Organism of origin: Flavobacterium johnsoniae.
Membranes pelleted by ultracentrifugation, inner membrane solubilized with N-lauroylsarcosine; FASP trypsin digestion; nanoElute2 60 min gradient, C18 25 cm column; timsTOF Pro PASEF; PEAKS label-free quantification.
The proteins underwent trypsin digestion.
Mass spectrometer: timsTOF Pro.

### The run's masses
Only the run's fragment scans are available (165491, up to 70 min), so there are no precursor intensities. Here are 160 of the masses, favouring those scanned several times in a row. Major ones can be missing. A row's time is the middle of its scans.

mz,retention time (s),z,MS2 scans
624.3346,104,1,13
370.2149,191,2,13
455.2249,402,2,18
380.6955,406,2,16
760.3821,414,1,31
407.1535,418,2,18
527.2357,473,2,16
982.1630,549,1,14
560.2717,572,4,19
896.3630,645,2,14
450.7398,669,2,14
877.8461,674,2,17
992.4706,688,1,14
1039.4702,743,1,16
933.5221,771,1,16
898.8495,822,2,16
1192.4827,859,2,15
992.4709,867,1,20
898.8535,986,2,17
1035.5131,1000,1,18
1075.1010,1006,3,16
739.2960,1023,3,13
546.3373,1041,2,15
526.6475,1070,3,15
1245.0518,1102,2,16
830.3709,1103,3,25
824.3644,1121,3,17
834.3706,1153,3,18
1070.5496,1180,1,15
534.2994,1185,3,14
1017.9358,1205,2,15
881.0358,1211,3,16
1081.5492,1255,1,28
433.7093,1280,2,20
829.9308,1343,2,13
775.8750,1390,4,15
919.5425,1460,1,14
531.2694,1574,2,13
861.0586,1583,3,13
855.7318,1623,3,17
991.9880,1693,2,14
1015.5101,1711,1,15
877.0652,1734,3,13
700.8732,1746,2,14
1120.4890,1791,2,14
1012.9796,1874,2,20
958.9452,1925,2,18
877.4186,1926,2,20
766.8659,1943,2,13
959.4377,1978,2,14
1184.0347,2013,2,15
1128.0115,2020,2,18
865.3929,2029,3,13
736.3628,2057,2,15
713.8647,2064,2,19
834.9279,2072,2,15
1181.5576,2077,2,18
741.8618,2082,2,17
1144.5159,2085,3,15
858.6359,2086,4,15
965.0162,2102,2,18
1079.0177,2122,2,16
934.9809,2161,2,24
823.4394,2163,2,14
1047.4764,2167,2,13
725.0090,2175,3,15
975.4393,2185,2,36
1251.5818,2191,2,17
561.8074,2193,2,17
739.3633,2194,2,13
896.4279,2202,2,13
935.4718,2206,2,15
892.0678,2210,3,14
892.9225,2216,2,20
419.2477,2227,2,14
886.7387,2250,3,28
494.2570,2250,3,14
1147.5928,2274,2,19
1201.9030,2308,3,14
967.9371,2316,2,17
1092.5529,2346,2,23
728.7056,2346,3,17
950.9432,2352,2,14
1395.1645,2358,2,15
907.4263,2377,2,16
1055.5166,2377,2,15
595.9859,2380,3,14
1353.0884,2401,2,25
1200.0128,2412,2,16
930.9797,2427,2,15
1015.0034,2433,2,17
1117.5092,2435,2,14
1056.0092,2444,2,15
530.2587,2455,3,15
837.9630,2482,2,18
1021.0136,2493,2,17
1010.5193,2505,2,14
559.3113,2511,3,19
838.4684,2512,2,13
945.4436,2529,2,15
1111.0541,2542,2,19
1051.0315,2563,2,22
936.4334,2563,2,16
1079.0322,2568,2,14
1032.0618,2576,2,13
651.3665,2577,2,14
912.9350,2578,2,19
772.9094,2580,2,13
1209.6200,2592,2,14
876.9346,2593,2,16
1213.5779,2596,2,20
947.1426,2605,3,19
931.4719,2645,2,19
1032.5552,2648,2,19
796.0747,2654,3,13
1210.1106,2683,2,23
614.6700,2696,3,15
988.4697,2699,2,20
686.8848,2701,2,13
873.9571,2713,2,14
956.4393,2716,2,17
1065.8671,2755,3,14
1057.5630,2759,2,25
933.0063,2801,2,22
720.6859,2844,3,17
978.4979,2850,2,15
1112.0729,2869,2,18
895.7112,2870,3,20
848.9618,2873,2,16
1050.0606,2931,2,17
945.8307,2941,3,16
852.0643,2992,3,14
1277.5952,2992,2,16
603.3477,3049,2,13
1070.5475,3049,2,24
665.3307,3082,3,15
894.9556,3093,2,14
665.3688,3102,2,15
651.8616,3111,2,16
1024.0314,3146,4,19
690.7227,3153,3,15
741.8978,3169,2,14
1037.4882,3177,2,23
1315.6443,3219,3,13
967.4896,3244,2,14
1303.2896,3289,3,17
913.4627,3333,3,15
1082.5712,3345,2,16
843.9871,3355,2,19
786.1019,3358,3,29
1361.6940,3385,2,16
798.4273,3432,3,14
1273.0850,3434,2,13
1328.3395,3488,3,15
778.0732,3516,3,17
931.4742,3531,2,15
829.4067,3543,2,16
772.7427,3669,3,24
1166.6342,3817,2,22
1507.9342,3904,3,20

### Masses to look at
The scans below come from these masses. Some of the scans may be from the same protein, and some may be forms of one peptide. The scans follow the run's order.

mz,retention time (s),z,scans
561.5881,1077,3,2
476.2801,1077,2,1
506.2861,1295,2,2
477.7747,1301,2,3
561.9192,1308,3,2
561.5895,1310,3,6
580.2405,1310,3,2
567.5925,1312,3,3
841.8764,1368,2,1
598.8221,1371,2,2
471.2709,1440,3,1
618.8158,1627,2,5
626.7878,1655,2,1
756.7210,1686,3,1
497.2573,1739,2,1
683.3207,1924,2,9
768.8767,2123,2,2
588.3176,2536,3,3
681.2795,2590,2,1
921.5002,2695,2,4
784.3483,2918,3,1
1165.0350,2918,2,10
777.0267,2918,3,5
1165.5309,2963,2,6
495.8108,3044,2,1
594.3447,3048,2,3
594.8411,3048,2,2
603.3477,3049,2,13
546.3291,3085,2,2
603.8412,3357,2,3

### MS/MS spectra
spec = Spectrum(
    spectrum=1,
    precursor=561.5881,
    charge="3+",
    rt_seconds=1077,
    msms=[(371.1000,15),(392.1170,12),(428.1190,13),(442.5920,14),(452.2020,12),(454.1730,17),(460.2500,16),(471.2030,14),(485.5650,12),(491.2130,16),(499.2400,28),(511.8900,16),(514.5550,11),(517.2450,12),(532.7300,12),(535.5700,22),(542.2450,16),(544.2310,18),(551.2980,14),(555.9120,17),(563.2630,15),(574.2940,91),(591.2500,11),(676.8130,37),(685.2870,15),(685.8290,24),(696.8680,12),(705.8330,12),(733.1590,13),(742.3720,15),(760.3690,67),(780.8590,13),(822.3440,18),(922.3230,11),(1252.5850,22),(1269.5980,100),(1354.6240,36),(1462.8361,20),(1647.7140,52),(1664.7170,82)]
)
What it could be:
  DNT[-18.0106]TGVDHTWNGVER (30%)
  DNTT[-18.0106]GVDHTWNGVER (30%)
  D[-18.0106]NTTGVDHTWNGVER (20%)
  DNTTGVD[-18.0106]HTWNGVER (5%)
From: Outer membrane receptor proteins, mostly Fe transport (SAMN05444388_101690, A0A1M5H4G5)
Marked peaks, assuming the first:
460.2500	y4
555.9120	parent-NH3+++
574.2940	y5
676.8130	y12-H2O++
685.2870	b7
685.8290	y12++
742.3720	y6-H2O
760.3690	y6
822.3440	b8
1252.5850	y11-NH3
1269.5980	y11

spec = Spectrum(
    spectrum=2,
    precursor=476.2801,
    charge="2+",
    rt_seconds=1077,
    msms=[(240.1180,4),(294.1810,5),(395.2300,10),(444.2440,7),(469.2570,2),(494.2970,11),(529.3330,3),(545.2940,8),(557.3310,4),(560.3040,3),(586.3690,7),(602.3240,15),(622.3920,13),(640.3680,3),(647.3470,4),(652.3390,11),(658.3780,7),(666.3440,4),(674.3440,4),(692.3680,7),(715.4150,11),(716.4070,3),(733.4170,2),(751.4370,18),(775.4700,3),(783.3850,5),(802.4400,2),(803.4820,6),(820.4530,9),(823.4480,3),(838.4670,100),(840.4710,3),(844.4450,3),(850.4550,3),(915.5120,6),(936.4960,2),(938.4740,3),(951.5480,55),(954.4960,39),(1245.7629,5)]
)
What it could be:
  ISEKVTFK (99%)
From: Outer membrane receptor proteins, mostly Fe transport (SAMN05444388_101690, A0A1M5H4G5)
Marked peaks:
294.1810	y2
395.2300	y3
444.2440	internal SEKV
494.2970	y4
529.3330	a5
557.3310	b5
622.3920	y5
640.3680	b6-H2O
658.3780	b6
733.4170	y6-H2O
751.4370	y6
820.4530	y7-H2O
838.4670	y7
951.5480	parent

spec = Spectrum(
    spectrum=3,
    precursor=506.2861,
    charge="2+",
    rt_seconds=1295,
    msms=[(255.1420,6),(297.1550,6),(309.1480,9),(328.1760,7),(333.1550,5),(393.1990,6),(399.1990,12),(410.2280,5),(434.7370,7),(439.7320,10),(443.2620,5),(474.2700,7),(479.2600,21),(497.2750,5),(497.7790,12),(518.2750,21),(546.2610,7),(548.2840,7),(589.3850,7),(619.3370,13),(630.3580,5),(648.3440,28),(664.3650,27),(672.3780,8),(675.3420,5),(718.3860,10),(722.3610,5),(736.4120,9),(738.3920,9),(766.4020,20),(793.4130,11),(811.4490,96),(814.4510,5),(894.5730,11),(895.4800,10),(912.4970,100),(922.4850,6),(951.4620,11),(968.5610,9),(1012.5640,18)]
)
What it could be:
  VTFK[+57.0215]NAFK (90%)
From: Outer membrane receptor proteins, mostly Fe transport (SAMN05444388_101690, A0A1M5H4G5)
Marked peaks:
333.1550	internal NAF
479.2600	y4
497.2750	parent-H2O++
497.7790	parent-NH3++
548.2840	internal TFK[+57.0215]N
664.3650	y5
718.3860	b6
811.4490	y6
895.4800	y7-NH3
912.4970	y7

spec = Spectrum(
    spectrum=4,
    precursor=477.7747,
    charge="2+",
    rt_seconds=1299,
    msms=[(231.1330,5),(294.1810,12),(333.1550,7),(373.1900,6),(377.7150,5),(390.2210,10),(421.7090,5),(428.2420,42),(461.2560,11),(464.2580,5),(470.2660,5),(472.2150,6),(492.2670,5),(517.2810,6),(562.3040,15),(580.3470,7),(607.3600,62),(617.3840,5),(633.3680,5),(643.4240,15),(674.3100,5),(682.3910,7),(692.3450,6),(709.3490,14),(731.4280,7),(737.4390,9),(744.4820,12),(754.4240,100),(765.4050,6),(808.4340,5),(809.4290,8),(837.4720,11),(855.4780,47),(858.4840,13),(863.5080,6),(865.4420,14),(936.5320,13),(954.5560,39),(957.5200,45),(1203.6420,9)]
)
What it could be:
  VTFKNAFK (98%)
From: Outer membrane receptor proteins, mostly Fe transport (SAMN05444388_101690, A0A1M5H4G5)
Marked peaks:
294.1810	y2
333.1550	internal NAF
377.7150	y6++
428.2420	y7++
607.3600	y5
754.4240	y6
808.4340	b7
855.4780	y7

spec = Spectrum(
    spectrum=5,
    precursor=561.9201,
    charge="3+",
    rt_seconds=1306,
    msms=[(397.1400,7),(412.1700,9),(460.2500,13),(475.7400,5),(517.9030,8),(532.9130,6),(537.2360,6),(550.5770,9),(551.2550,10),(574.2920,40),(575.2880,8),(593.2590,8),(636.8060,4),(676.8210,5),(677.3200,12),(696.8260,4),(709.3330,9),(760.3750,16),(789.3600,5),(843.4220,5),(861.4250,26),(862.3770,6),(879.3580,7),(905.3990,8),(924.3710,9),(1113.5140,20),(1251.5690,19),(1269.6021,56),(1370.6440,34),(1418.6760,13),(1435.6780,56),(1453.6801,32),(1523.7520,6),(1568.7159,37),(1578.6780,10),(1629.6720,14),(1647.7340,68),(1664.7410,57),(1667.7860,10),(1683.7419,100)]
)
What it could be:
  DN[-17.0265]TTGVDHTWNGVER (70%)
From: Outer membrane receptor proteins, mostly Fe transport (SAMN05444388_101690, A0A1M5H4G5), if the peptide is right
Marked peaks:
397.1400	b4-H2O
412.1700	b8++
460.2500	y4
574.2920	y5
676.8210	y12-H2O++
677.3200	y12-NH3++
760.3750	y6
843.4220	y7-H2O
861.4250	y7
924.3710	b9
1113.5140	y9
1269.6021	y11
1370.6440	y12
1453.6801	y13-H2O
1568.7159	y14
1683.7419	parent

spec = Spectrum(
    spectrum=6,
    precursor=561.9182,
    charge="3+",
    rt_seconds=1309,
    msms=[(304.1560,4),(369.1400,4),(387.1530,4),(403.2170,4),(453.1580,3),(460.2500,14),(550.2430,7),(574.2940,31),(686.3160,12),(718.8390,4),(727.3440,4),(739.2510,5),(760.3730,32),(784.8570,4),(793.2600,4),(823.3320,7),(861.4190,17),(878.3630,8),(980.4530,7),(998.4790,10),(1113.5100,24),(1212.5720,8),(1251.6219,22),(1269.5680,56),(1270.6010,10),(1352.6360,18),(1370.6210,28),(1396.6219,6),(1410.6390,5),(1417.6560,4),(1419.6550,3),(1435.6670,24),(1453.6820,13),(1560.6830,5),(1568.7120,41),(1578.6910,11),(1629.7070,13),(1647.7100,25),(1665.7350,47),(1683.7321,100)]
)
What it could be:
  DN[-17.0265]TTGVDHTWNGVER (70%)
From: Outer membrane receptor proteins, mostly Fe transport (SAMN05444388_101690, A0A1M5H4G5), if the peptide is right
Marked peaks:
460.2500	y4
574.2940	y5
727.3440	y13-H2O++
760.3730	y6
784.8570	y14++
861.4190	y7
998.4790	y8
1113.5100	y9
1212.5720	y10
1352.6360	y12-H2O
1453.6820	y13-H2O
1568.7120	y14
1683.7321	parent

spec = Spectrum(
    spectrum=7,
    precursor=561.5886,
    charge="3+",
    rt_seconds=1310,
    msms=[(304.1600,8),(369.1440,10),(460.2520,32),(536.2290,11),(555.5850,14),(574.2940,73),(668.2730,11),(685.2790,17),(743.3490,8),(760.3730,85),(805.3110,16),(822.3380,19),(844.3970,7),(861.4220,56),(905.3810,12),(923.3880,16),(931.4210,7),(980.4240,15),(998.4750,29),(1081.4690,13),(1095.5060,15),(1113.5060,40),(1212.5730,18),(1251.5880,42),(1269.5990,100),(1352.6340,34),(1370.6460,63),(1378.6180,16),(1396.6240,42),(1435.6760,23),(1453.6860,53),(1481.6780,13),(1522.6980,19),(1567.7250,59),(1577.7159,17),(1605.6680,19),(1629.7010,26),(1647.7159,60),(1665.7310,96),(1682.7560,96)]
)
What it could be:
  DNTT[-18.0106]GVDHTWNGVER (45%)
  DNT[-18.0106]TGVDHTWNGVER (25%)
  D[-18.0106]NTTGVDHTWNGVER (15%)
From: Outer membrane receptor proteins, mostly Fe transport (SAMN05444388_101690, A0A1M5H4G5)
Marked peaks, assuming the first:
304.1600	y2
460.2520	y4
555.5850	parent-H2O+++
574.2940	y5
685.2790	b7
743.3490	y6-NH3
760.3730	y6
805.3110	b8-NH3
822.3380	b8
844.3970	y7-NH3
861.4220	y7
905.3810	b9-H2O
923.3880	b9
998.4750	y8
1095.5060	y9-H2O
1113.5060	y9
1212.5730	y10
1251.5880	y11-H2O
1269.5990	y11
1352.6340	y12
1435.6760	y13-H2O
1453.6860	y13
1567.7250	y14
1682.7560	parent

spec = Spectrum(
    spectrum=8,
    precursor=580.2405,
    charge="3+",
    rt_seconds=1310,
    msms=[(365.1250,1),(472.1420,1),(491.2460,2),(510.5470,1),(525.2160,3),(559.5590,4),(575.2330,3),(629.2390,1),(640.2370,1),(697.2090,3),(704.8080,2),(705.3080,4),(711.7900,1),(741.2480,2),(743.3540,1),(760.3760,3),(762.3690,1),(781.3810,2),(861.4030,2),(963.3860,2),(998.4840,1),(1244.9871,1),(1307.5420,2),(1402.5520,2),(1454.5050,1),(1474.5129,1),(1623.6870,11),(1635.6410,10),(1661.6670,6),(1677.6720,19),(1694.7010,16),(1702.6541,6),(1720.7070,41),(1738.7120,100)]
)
What it could be:
  DNTTGVDHTWNGVER and a calcium ion in place of two protons (+37.947 Da), position not fixed by the fragments (40%)
From: Outer membrane receptor proteins, mostly Fe transport (SAMN05444388_101690, A0A1M5H4G5), if the peptide is right
Marked peaks:
640.2370	b11++
704.8080	y12++
743.3540	y6-NH3
760.3760	y6
998.4840	y8
1307.5420	y11
1623.6870	y14
1738.7120	parent

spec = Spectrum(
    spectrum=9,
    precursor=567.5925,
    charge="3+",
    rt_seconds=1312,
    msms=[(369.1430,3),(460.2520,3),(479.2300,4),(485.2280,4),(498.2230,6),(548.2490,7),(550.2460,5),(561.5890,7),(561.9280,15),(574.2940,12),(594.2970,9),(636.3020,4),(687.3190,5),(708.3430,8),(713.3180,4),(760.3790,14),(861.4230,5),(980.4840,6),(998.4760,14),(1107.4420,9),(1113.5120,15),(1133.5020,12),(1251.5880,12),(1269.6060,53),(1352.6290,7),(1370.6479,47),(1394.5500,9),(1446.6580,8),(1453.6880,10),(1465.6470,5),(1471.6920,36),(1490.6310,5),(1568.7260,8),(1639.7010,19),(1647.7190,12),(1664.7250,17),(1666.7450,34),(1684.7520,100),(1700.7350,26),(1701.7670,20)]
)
What it could be:
  DNTTGVDHTWNGVER (99%)
From: Outer membrane receptor proteins, mostly Fe transport (SAMN05444388_101690, A0A1M5H4G5)
Marked peaks:
460.2520	y4
548.2490	y9-H2O++
561.5890	parent-H2O+++
574.2940	y5
760.3790	y6
861.4230	y7
980.4840	y8-H2O
998.4760	y8
1113.5120	y9
1251.5880	y11-H2O
1269.6060	y11
1352.6290	y12-H2O
1370.6479	y12
1453.6880	y13-H2O
1471.6920	y13
1568.7260	y14-NH3

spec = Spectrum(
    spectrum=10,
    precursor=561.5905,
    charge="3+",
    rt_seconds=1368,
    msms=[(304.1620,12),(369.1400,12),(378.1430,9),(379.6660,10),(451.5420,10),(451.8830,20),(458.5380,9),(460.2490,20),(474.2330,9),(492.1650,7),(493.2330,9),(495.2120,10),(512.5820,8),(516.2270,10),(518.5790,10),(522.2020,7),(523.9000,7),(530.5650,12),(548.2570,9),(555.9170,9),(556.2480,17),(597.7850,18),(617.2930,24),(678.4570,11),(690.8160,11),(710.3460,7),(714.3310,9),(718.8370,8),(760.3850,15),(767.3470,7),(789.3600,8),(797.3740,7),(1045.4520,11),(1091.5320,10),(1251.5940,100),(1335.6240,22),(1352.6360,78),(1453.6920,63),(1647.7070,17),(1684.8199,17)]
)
Compared with scan 9, the neutral mass is about 18.01 Da lighter. Shared peaks include that scan's y4 and y6. Moved by the same mass: that scan's y11 to 1251.5940, y12 to 1352.6360, y13 to 1453.6920.
What it could be:
  DNTTGVDHT[-18.0106]WNGVER (50%)
  DNTTGVD[-18.0106]HTWNGVER (35%)
From: Outer membrane receptor proteins, mostly Fe transport (SAMN05444388_101690, A0A1M5H4G5)
Marked peaks, assuming the first:
304.1620	y2
460.2490	y4
548.2570	y9++
555.9170	parent-NH3+++
597.7850	y10++
617.2930	y11-H2O++
718.8370	y13-NH3++
760.3850	y6
1251.5940	y11
1335.6240	y12-NH3
1352.6360	y12
1453.6920	y13

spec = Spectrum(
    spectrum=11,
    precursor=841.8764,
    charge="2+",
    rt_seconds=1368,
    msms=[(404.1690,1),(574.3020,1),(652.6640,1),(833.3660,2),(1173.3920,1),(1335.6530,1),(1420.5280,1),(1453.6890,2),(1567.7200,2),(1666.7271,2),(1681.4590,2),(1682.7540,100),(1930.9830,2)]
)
What it could be:
  DNT[-18.0106]TGVDHTWNGVER (10%)
  DNTT[-18.0106]GVDHTWNGVER (10%)
  DNTTGVDHT[-18.0106]WNGVER (10%)
  DNTTGVD[-18.0106]HTWNGVER (5%)
From: Outer membrane receptor proteins, mostly Fe transport (SAMN05444388_101690, A0A1M5H4G5), if the peptide is right
Marked peaks, assuming the first:
574.3020	y5
833.3660	parent-NH3++
1453.6890	y13
1567.7200	y14
1682.7540	parent

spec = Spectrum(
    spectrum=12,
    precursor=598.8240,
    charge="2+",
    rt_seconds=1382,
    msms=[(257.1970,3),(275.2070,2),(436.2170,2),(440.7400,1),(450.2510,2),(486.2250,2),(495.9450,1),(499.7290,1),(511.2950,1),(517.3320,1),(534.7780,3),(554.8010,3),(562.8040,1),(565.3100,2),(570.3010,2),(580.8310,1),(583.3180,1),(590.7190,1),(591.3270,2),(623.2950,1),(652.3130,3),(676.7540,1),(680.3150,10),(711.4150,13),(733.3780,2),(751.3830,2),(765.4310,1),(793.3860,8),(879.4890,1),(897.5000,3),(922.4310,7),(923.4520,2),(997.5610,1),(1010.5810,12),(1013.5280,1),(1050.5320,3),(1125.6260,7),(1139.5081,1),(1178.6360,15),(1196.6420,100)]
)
What it could be:
  ADLWH[+57.0215]IEKK (90%)
From: Outer membrane receptor proteins, mostly Fe transport (SAMN05444388_101690, A0A1M5H4G5)
Marked peaks:
257.1970	y2-H2O
275.2070	y2
440.7400	y6-NH3++
486.2250	b4
517.3320	y4
554.8010	y8-NH3++
565.3100	internal H[+57.0215]IEK
623.2950	internal WH[+57.0215]IE
680.3150	b5
711.4150	y5
793.3860	b6
879.4890	y6-H2O
897.5000	y6
922.4310	b7
1010.5810	y7
1050.5320	b8
1125.6260	y8
1196.6420	parent

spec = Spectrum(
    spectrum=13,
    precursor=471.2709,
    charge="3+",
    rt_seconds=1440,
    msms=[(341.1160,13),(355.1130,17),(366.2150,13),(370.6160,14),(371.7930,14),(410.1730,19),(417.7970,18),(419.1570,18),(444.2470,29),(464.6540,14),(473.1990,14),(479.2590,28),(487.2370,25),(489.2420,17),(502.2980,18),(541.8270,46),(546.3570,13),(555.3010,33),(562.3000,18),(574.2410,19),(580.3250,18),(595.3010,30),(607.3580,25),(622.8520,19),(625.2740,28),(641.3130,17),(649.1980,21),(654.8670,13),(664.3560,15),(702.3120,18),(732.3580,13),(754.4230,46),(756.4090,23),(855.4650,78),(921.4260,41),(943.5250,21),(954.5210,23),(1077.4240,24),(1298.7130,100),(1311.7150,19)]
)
Against scan 4, the neutral mass is about 457.26 Da heavier. Shared peaks include scan 4's y5, y6 and y7.
What it could be:
  ISEKVTFKNAFK (99%)
From: Outer membrane receptor proteins, mostly Fe transport (SAMN05444388_101690, A0A1M5H4G5)
Marked peaks:
444.2470	internal SEKV
479.2590	y4
541.8270	y9++
607.3580	y5
754.4230	y6
855.4650	y7
1298.7130	y11

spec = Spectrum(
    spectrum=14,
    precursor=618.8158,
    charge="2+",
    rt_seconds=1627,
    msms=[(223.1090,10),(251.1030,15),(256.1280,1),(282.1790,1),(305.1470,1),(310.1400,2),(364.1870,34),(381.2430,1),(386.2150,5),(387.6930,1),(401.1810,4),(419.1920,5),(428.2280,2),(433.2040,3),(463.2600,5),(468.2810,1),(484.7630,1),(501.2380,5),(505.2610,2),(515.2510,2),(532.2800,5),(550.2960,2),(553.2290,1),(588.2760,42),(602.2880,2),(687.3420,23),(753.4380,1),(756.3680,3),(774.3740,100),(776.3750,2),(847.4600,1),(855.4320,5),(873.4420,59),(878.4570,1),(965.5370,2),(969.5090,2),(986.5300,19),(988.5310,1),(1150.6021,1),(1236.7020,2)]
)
What it could be:
  SYLVSVSDNPR (99%)
From: Outer membrane receptor proteins, mostly Fe transport (SAMN05444388_101690, A0A1M5H4G5)
Marked peaks:
223.1090	a2
251.1030	b2
364.1870	b3
386.2150	y3
387.6930	y7++
463.2600	b4
484.7630	y9-H2O++
501.2380	y4
532.2800	b5-H2O
588.2760	y5
687.3420	y6
756.3680	y7-H2O
774.3740	y7
855.4320	y8-H2O
873.4420	y8
969.5090	y9-NH3
986.5300	y9

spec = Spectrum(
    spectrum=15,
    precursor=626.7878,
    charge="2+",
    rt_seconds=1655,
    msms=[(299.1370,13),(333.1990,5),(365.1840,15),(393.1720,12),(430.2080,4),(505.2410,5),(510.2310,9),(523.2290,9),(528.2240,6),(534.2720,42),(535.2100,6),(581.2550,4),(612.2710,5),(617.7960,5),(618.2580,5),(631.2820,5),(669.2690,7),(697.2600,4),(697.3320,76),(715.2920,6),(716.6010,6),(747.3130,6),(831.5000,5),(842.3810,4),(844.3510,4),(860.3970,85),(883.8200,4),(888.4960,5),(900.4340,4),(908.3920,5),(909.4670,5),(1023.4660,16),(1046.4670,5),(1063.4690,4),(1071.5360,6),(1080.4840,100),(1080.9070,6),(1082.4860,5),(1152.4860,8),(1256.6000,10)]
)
What it could be:
  TAGYYYSNWK (99%)
From: Outer membrane receptor proteins, mostly Fe transport (SAMN05444388_101690, A0A1M5H4G5)
Marked peaks:
365.1840	a4
393.1720	b4
430.2080	y3-NH3
534.2720	y4
697.3320	y5
842.3810	y6-H2O
860.3970	y6
1023.4660	y7
1063.4690	y8-NH3
1080.4840	y8

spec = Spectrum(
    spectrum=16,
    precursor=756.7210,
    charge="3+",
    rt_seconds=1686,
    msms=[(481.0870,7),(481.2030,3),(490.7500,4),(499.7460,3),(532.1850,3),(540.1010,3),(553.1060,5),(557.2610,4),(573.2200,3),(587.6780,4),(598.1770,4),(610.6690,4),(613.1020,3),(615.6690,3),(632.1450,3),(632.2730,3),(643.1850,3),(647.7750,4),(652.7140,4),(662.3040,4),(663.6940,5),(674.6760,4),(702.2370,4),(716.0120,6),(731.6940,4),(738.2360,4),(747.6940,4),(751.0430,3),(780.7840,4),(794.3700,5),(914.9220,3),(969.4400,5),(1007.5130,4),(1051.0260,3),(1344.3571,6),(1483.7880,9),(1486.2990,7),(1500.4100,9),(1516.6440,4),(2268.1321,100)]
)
What it could be:
  LLNVKDNTTGVDHTWNGVER (60%)
From: Outer membrane receptor proteins, mostly Fe transport (SAMN05444388_101690, A0A1M5H4G5), if the peptide is right
Marked peaks:
499.7460	y8++
557.2610	y9++
751.0430	parent-NH3+++
914.9220	y16++
2268.1321	parent

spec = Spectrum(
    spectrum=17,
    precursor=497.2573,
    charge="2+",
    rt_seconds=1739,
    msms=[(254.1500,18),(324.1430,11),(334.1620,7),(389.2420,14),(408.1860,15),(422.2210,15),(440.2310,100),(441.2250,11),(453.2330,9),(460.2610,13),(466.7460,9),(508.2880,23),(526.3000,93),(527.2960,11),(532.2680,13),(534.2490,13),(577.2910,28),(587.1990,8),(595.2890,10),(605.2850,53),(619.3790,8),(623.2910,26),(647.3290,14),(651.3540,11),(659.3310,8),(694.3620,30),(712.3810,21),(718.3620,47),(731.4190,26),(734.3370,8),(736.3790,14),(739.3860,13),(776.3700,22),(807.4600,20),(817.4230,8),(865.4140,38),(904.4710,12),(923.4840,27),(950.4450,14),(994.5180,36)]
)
What it could be:
  AD[-18.0106]LWHIEK (60%)
From: Outer membrane receptor proteins, mostly Fe transport (SAMN05444388_101690, A0A1M5H4G5), if the peptide is right
Marked peaks:
254.1500	a3
389.2420	y3
453.2330	y7-NH3++
508.2880	y4-H2O
526.3000	y4
534.2490	internal D[-18.0106]LWH
577.2910	a5
605.2850	b5
694.3620	y5-H2O
712.3810	y5
718.3620	b6
807.4600	y6-H2O
904.4710	y7-H2O

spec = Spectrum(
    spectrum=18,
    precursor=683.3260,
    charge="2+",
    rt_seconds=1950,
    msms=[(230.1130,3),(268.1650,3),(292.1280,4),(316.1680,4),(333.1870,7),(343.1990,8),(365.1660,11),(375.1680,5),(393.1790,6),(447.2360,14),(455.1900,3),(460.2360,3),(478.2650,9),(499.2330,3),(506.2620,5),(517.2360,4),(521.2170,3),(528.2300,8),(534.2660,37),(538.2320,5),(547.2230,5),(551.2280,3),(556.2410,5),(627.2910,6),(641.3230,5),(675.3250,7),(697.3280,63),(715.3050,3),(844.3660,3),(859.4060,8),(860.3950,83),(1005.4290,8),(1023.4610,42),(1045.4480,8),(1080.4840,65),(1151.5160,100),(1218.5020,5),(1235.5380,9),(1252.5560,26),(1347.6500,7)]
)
Relative to scan 15, this peptide measures about 113.08 Da heavier. Shared peaks include that scan's y4, y5, y6, y7 and y8.
What it could be:
  LTAGYYYSNWK (99%)
From: Outer membrane receptor proteins, mostly Fe transport (SAMN05444388_101690, A0A1M5H4G5)
Marked peaks:
230.1130	internal TAG
268.1650	b3-H2O
292.1280	internal AGY
316.1680	y2-NH3
333.1870	y2
343.1990	b4
393.1790	internal TAGY
447.2360	y3
455.1900	internal AGYY
478.2650	a5
506.2620	b5
517.2360	y4-NH3
534.2660	y4
547.2230	internal GYYY
551.2280	internal YSNW
697.3280	y5
860.3950	y6
1023.4610	y7
1080.4840	y8
1151.5160	y9
1235.5380	y10-NH3
1252.5560	y10

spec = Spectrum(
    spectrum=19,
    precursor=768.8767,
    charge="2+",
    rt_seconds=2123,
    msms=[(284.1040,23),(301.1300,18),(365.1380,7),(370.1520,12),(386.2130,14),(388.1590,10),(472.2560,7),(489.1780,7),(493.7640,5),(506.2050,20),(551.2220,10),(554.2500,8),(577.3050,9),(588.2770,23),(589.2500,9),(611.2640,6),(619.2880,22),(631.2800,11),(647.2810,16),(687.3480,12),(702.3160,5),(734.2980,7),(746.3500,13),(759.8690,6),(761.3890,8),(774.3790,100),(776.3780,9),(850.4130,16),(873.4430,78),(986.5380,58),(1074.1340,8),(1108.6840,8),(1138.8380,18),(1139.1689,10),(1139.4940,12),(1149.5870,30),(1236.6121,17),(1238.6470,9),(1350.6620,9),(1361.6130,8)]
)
Against scan 14, the neutral mass is about 300.12 Da heavier. The peaks in common include that scan's y3, y5, y6, y7, y8 and y9. Moved by the same mass: that scan's b2 to 551.2220 (b4 here).
What it could be:
  WNSYLVSVSDNPR (99%)
From: Outer membrane receptor proteins, mostly Fe transport (SAMN05444388_101690, A0A1M5H4G5)
Marked peaks:
284.1040	b2-NH3
301.1300	b2
370.1520	b3-H2O
386.2130	y3
388.1590	b3
493.7640	y9++
551.2220	b4
588.2770	y5
647.2810	b5-NH3
687.3480	y6
746.3500	b6-NH3
759.8690	parent-H2O++
774.3790	y7
850.4130	b7
873.4430	y8
986.5380	y9
1149.5870	y10
1236.6121	y11
1350.6620	y12

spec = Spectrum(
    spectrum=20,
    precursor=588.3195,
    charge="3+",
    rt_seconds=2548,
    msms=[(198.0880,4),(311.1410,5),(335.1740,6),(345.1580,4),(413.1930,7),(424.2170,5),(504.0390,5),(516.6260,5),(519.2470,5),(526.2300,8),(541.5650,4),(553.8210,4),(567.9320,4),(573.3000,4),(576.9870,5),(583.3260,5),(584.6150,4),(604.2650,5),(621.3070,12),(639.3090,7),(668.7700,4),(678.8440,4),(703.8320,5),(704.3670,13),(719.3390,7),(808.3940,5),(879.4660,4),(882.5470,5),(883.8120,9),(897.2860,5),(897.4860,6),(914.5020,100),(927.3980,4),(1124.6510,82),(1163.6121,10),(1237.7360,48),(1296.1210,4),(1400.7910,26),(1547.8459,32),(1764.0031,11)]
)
What it could be:
  NTFYLPIPLK[+57.0215]SNNGK (90%)
From: Outer membrane receptor proteins, mostly Fe transport (SAMN05444388_101690, A0A1M5H4G5)
Marked peaks:
198.0880	b2-H2O
311.1410	internal FY
335.1740	a3
345.1580	b3-H2O
516.6260	y13+++
519.2470	y5
526.2300	b4
553.8210	y10-H2O++
621.3070	b5-H2O
639.3090	b5
704.3670	y6
719.3390	b6-NH3
897.4860	y8-NH3
914.5020	y8
1124.6510	y10
1237.7360	y11
1400.7910	y12
1547.8459	y13

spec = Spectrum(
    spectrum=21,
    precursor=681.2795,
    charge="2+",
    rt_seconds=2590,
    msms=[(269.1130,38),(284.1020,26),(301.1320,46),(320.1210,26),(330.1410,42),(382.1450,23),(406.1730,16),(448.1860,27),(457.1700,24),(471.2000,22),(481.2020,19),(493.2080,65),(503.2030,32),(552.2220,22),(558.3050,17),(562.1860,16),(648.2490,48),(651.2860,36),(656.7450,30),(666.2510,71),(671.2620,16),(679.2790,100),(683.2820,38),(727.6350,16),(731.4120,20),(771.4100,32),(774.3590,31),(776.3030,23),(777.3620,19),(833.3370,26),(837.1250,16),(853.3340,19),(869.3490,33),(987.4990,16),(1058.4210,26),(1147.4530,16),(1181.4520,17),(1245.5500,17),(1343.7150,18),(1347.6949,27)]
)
What it could be:
  SNQYWNWNSY (70%)
From: Outer membrane receptor proteins, mostly Fe transport (SAMN05444388_101690, A0A1M5H4G5), if the peptide is right
Marked peaks:
269.1130	y2
330.1410	b3
406.1730	internal NQY
493.2080	b4
651.2860	a5
666.2510	y5-NH3
679.2790	b5
683.2820	y5
776.3030	b6-NH3
869.3490	y6

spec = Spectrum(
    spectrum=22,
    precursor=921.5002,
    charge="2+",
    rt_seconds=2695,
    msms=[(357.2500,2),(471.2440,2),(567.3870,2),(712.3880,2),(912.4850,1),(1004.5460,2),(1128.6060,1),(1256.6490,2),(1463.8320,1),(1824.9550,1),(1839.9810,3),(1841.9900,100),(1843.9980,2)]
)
What it could be:
  HLDDRNTFYLPIPLK (60%)
From: Outer membrane receptor proteins, mostly Fe transport (SAMN05444388_101690, A0A1M5H4G5), if the peptide is right
Marked peaks:
357.2500	y3
567.3870	y5
912.4850	parent-H2O++
1841.9900	parent

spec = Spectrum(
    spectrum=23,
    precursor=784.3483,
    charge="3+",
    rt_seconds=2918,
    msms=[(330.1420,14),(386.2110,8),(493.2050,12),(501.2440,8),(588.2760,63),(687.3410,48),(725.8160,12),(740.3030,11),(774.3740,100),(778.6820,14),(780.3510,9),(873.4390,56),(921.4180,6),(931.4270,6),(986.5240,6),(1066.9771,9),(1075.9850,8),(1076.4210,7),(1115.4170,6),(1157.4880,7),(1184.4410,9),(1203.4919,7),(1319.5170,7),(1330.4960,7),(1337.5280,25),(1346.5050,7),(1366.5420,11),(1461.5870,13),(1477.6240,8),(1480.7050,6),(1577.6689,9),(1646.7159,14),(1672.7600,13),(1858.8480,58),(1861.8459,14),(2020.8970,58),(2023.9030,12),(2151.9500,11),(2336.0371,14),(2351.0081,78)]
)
What it could be: no reliable match

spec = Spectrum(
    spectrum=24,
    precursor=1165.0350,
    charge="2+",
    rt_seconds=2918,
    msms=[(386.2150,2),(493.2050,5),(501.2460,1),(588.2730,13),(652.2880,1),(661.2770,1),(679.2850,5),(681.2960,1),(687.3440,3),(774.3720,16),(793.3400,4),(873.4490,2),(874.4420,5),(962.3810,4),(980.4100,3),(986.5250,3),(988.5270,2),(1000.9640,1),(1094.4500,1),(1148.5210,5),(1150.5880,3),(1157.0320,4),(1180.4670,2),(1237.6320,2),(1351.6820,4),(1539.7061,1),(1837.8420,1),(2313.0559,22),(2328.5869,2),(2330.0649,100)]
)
Against scan 19, this peptide measures about 792.32 Da heavier. Recurring here: that scan's y3, y5, y6, y7, y8 and y9. Shifted by that mass: that scan's b3 to 1180.4670 (b9 here).
What it could be:
  SNQYWNWNSYLVSVSDNPR (99%)
From: Outer membrane receptor proteins, mostly Fe transport (SAMN05444388_101690, A0A1M5H4G5)
Marked peaks:
386.2150	y3
493.2050	b4
501.2460	y4
588.2730	y5
661.2770	b5-H2O
679.2850	b5
687.3440	y6
774.3720	y7
793.3400	b6
873.4490	y8
962.3810	b7-NH3
986.5250	y9
1180.4670	b9

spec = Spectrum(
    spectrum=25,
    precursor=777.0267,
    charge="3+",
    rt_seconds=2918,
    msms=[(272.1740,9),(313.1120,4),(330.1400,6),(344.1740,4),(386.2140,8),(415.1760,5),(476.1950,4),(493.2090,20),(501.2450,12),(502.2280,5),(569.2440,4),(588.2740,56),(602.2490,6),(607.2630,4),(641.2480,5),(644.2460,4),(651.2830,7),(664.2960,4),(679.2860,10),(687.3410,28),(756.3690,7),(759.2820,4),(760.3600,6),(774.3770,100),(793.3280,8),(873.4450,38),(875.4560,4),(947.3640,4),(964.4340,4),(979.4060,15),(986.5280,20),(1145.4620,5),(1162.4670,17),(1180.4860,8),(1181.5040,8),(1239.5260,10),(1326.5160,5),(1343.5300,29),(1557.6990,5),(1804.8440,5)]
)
Same neutral mass as scan 24, at another charge and at about the same time. Shared peaks include that scan's b9, y3, y4, y5, y6, y7, y8 and y9.
What it could be:
  SNQYWNWNSYLVSVSDNPR (99%)
From: Outer membrane receptor proteins, mostly Fe transport (SAMN05444388_101690, A0A1M5H4G5)
Marked peaks:
272.1740	y2
313.1120	b3-NH3
330.1400	b3
344.1740	y6++
386.2140	y3
415.1760	internal NWN
493.2090	b4
501.2450	y4
588.2740	y5
679.2860	b5
687.3410	y6
756.3690	y7-H2O
760.3600	y13-NH3++
774.3770	y7
793.3280	b6
873.4450	y8
979.4060	b7
986.5280	y9
1162.4670	b9-H2O
1180.4860	b9
1326.5160	b10-NH3
1343.5300	b10

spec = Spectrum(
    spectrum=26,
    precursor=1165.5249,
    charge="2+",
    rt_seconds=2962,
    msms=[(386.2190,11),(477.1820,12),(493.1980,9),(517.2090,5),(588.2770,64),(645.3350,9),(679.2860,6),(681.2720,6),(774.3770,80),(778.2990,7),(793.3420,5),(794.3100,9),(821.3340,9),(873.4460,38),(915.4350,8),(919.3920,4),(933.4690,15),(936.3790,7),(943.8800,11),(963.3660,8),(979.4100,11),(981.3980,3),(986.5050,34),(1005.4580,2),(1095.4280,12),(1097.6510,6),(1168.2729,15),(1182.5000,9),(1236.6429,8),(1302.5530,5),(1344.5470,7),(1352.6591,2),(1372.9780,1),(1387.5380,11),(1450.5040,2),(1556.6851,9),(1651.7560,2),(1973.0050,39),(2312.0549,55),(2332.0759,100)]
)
Against scan 25, the neutral mass is about 0.98 Da heavier. Recurring here: scan 25's b4, b5, b6, b7, y3, y5, y7 and y8.
What it could be:
  SNQYWNWN[+0.9840]SYLVSVSDNPR (65%)
  SNQYWN[+0.9840]WNSYLVSVSDNPR (35%)
From: Outer membrane receptor proteins, mostly Fe transport (SAMN05444388_101690, A0A1M5H4G5)
Marked peaks, assuming the first:
386.2190	y3
493.1980	b4
588.2770	y5
679.2860	b5
774.3770	y7
793.3420	b6
873.4460	y8
979.4100	b7
1236.6429	y11
1344.5470	b10
1556.6851	b12
1651.7560	y14

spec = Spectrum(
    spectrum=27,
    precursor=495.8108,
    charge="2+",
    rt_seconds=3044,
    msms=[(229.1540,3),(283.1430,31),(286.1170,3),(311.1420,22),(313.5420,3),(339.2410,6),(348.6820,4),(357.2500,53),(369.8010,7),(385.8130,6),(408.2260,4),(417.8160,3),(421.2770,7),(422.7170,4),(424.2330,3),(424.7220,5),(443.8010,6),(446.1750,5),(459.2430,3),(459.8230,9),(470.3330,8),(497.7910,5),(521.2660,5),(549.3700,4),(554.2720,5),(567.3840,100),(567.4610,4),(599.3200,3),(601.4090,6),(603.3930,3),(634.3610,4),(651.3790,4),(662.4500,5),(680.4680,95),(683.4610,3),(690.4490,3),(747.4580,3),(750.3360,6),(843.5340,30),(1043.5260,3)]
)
What it could be:
  FYLPIPLK (90%)
From: Outer membrane receptor proteins, mostly Fe transport (SAMN05444388_101690, A0A1M5H4G5)
Marked peaks:
283.1430	a2
311.1420	b2
339.2410	y3-H2O
357.2500	y3
470.3330	y4
521.2660	b4
567.3840	y5
634.3610	b5
680.4680	y6
843.5340	y7

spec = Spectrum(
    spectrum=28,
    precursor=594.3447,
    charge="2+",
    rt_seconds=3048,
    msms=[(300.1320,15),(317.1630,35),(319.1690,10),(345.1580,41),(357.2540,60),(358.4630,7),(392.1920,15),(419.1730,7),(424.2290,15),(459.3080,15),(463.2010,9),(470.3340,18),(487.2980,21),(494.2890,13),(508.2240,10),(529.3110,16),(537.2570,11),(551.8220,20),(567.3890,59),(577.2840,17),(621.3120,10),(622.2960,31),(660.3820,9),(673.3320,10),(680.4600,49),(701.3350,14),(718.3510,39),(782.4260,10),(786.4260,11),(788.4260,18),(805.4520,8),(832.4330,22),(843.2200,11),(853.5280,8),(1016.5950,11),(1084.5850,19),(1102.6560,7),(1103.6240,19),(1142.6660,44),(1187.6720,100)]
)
Compared with scan 27, this peptide measures about 197.07 Da heavier. The peaks in common include that scan's y3, y4, y5 and y6. Moved by the same mass: that scan's b4 to 718.3510 (b6 here).
What it could be:
  NT[-18.0106]FYLPIPLK (80%)
From: Outer membrane receptor proteins, mostly Fe transport (SAMN05444388_101690, A0A1M5H4G5), if the peptide is right
Marked peaks:
317.1630	a3
345.1580	b3
357.2540	y3
470.3340	y4
487.2980	y8-NH3++
508.2240	b4
567.3890	y5
621.3120	b5
680.4600	y6
701.3350	b6-NH3
718.3510	b6

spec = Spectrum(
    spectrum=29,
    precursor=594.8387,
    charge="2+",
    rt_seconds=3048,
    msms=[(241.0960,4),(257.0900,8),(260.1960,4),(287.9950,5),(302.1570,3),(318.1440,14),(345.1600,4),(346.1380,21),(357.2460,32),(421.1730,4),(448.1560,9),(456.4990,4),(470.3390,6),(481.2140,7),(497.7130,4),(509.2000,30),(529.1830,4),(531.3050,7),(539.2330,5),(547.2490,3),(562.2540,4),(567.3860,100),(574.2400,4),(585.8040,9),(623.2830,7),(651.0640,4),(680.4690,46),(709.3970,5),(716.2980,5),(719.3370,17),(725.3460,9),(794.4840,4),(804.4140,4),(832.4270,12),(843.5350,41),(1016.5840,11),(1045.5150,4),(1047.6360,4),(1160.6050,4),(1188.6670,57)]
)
Against scan 27, this peptide measures about 198.06 Da heavier. Recurring here: scan 27's y3, y4, y5, y6 and y7. Shifted by that mass: that scan's b2 to 509.2000 (b4 here), b4 to 719.3370 (b6 here), b5 to 832.4270 (b7 here).
What it could be:
  N[-17.0265]TFYLPIPLK (70%)
From: Outer membrane receptor proteins, mostly Fe transport (SAMN05444388_101690, A0A1M5H4G5), if the peptide is right
Marked peaks:
260.1960	y2
318.1440	a3
346.1380	b3
357.2460	y3
470.3390	y4
509.2000	b4
567.3860	y5
680.4690	y6
719.3370	b6
832.4270	b7
843.5350	y7
1188.6670	parent

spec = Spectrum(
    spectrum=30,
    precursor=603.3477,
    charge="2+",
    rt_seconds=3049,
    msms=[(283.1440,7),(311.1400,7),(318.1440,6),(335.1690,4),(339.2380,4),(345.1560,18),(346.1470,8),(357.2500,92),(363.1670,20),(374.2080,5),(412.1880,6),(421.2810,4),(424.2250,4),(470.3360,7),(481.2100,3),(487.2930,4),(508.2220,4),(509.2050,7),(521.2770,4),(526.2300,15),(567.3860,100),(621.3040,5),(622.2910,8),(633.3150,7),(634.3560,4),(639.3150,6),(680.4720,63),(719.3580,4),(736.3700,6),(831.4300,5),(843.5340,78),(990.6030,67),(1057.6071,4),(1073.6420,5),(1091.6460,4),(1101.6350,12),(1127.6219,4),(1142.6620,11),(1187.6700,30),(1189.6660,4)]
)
Against scan 27, this peptide measures about 215.07 Da heavier. The peaks in common include that scan's y3, y4, y5, y6 and y7.
What it could be:
  NTFYLPIPLK (99%)
From: Outer membrane receptor proteins, mostly Fe transport (SAMN05444388_101690, A0A1M5H4G5)
Marked peaks:
283.1440	internal FY-CO
311.1400	internal FY
335.1690	a3
339.2380	y3-H2O
345.1560	b3-H2O
357.2500	y3
363.1670	b3
374.2080	internal YLP
412.1880	internal TFY
421.2810	internal LPIP
424.2250	internal FYL
470.3360	y4
487.2930	y8-NH3++
508.2220	b4-H2O
509.2050	b4-NH3
521.2770	internal FYLP
526.2300	b4
567.3860	y5
621.3040	b5-H2O
622.2910	b5-NH3
639.3150	b5
680.4720	y6
736.3700	b6
843.5340	y7
990.6030	y8
1073.6420	y9-H2O
1091.6460	y9

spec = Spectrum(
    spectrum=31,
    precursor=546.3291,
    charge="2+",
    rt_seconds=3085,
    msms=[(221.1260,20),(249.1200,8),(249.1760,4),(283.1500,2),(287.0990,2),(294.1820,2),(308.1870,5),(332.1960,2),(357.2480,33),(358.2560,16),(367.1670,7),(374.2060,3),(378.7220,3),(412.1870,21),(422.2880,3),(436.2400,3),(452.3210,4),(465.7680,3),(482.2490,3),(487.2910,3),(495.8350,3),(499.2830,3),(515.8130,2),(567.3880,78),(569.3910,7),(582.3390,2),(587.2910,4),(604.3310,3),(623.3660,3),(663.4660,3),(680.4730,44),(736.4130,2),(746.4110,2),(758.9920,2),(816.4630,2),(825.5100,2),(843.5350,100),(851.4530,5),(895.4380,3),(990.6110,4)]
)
Compared with scan 27, this peptide measures about 101.04 Da heavier. Recurring here: that scan's y3, y5, y6 and y7. Moved by the same mass: scan 27's b2 to 412.1870 (b3 here).
What it could be:
  TFYLPIPLK (99%)
From: Outer membrane receptor proteins, mostly Fe transport (SAMN05444388_101690, A0A1M5H4G5)
Marked peaks:
221.1260	a2
249.1200	b2
357.2480	y3
374.2060	internal YLP
412.1870	b3
452.3210	y4-H2O
487.2910	y8-NH3++
567.3880	y5
680.4730	y6
843.5350	y7
990.6110	y8

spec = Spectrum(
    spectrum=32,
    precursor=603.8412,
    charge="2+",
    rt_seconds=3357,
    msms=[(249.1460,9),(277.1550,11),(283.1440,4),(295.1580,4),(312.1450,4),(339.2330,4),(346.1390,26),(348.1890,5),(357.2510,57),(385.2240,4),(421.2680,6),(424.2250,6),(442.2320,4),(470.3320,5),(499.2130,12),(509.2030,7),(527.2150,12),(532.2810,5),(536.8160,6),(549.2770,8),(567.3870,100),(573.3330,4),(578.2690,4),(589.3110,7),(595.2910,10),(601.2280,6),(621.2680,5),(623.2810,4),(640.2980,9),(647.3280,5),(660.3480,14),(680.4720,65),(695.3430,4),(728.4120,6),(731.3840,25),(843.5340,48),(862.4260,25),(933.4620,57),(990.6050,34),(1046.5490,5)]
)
Relative to scan 30, the neutral mass is about 0.99 Da heavier. The peaks in common include that scan's y3, y4, y5, y6, y7 and y8. Moved by the same mass: scan 30's b4 to 527.2150, b5 to 640.2980.
What it could be:
  N[+0.9840]TFYLPIPLK (98%)
From: Outer membrane receptor proteins, mostly Fe transport (SAMN05444388_101690, A0A1M5H4G5)
Marked peaks:
277.1550	internal YL
346.1390	b3-H2O
357.2510	y3
424.2250	internal FYL
470.3320	y4
509.2030	b4-H2O
527.2150	b4
567.3870	y5
640.2980	b5
680.4720	y6
843.5340	y7
990.6050	y8

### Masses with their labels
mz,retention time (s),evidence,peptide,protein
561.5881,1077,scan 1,DNT[-18.0106]TGVDHTWNGVER (site uncertain),"Outer membrane receptor proteins, mostly Fe transport (A0A1M5H4G5)"
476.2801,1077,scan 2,ISEKVTFK,"Outer membrane receptor proteins, mostly Fe transport (A0A1M5H4G5)"
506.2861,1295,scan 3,VTFK[+57.0215]NAFK,"Outer membrane receptor proteins, mostly Fe transport (A0A1M5H4G5)"
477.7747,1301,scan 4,VTFKNAFK,"Outer membrane receptor proteins, mostly Fe transport (A0A1M5H4G5)"
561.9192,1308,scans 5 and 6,DN[-17.0265]TTGVDHTWNGVER (uncertain),"Outer membrane receptor proteins, mostly Fe transport (A0A1M5H4G5), if the peptide is right"
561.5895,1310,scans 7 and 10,DNTTGVDHT[-18.0106]WNGVER (site uncertain),"Outer membrane receptor proteins, mostly Fe transport (A0A1M5H4G5)"
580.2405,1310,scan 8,"DNTTGVDHTWNGVER plus a calcium ion in place of two protons (+37.947 Da), site not determined (only a guess)","Outer membrane receptor proteins, mostly Fe transport (A0A1M5H4G5), if the peptide is right"
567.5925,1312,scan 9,DNTTGVDHTWNGVER,"Outer membrane receptor proteins, mostly Fe transport (A0A1M5H4G5)"
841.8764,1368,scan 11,DNT[-18.0106]TGVDHTWNGVER (only a guess),"Outer membrane receptor proteins, mostly Fe transport (A0A1M5H4G5), if the peptide is right"
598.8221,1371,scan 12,ADLWH[+57.0215]IEKK,"Outer membrane receptor proteins, mostly Fe transport (A0A1M5H4G5)"
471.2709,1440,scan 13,ISEKVTFKNAFK,"Outer membrane receptor proteins, mostly Fe transport (A0A1M5H4G5)"
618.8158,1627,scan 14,SYLVSVSDNPR,"Outer membrane receptor proteins, mostly Fe transport (A0A1M5H4G5)"
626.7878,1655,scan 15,TAGYYYSNWK,"Outer membrane receptor proteins, mostly Fe transport (A0A1M5H4G5)"
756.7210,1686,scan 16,LLNVKDNTTGVDHTWNGVER (uncertain),"Outer membrane receptor proteins, mostly Fe transport (A0A1M5H4G5), if the peptide is right"
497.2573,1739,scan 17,AD[-18.0106]LWHIEK (uncertain),"Outer membrane receptor proteins, mostly Fe transport (A0A1M5H4G5), if the peptide is right"
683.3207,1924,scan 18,LTAGYYYSNWK,"Outer membrane receptor proteins, mostly Fe transport (A0A1M5H4G5)"
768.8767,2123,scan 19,WNSYLVSVSDNPR,"Outer membrane receptor proteins, mostly Fe transport (A0A1M5H4G5)"
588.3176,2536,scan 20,NTFYLPIPLK[+57.0215]SNNGK,"Outer membrane receptor proteins, mostly Fe transport (A0A1M5H4G5)"
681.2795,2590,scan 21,SNQYWNWNSY (uncertain),"Outer membrane receptor proteins, mostly Fe transport (A0A1M5H4G5), if the peptide is right"
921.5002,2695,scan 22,HLDDRNTFYLPIPLK (uncertain),"Outer membrane receptor proteins, mostly Fe transport (A0A1M5H4G5), if the peptide is right"
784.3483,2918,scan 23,unlabelled,-
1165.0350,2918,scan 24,SNQYWNWNSYLVSVSDNPR,"Outer membrane receptor proteins, mostly Fe transport (A0A1M5H4G5)"
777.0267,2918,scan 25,SNQYWNWNSYLVSVSDNPR,"Outer membrane receptor proteins, mostly Fe transport (A0A1M5H4G5)"
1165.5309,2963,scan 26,SNQYWNWN[+0.9840]SYLVSVSDNPR (site uncertain),"Outer membrane receptor proteins, mostly Fe transport (A0A1M5H4G5)"
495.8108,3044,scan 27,FYLPIPLK,"Outer membrane receptor proteins, mostly Fe transport (A0A1M5H4G5)"
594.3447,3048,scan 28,NT[-18.0106]FYLPIPLK (uncertain),"Outer membrane receptor proteins, mostly Fe transport (A0A1M5H4G5), if the peptide is right"
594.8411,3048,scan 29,N[-17.0265]TFYLPIPLK (uncertain),"Outer membrane receptor proteins, mostly Fe transport (A0A1M5H4G5), if the peptide is right"
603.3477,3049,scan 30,NTFYLPIPLK,"Outer membrane receptor proteins, mostly Fe transport (A0A1M5H4G5)"
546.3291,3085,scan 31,TFYLPIPLK,"Outer membrane receptor proteins, mostly Fe transport (A0A1M5H4G5)"
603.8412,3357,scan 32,N[+0.9840]TFYLPIPLK,"Outer membrane receptor proteins, mostly Fe transport (A0A1M5H4G5)"

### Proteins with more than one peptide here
- Scans 1, 2, 3, 4, 7, 9, 10, 12, 13, 14, 15, 18, 19, 20, 24, 25, 26, 27, 30, 31 and 32: 14 peptides of Outer membrane receptor proteins, mostly Fe transport (SAMN05444388_101690, A0A1M5H4G5). These scans cover residues 332-346, 401-412, 467-475, 494-523 and 529-543 of its 879 residues. Scans 5, 6, 8, 11, 16, 17, 21, 22, 28 and 29 may belong here too.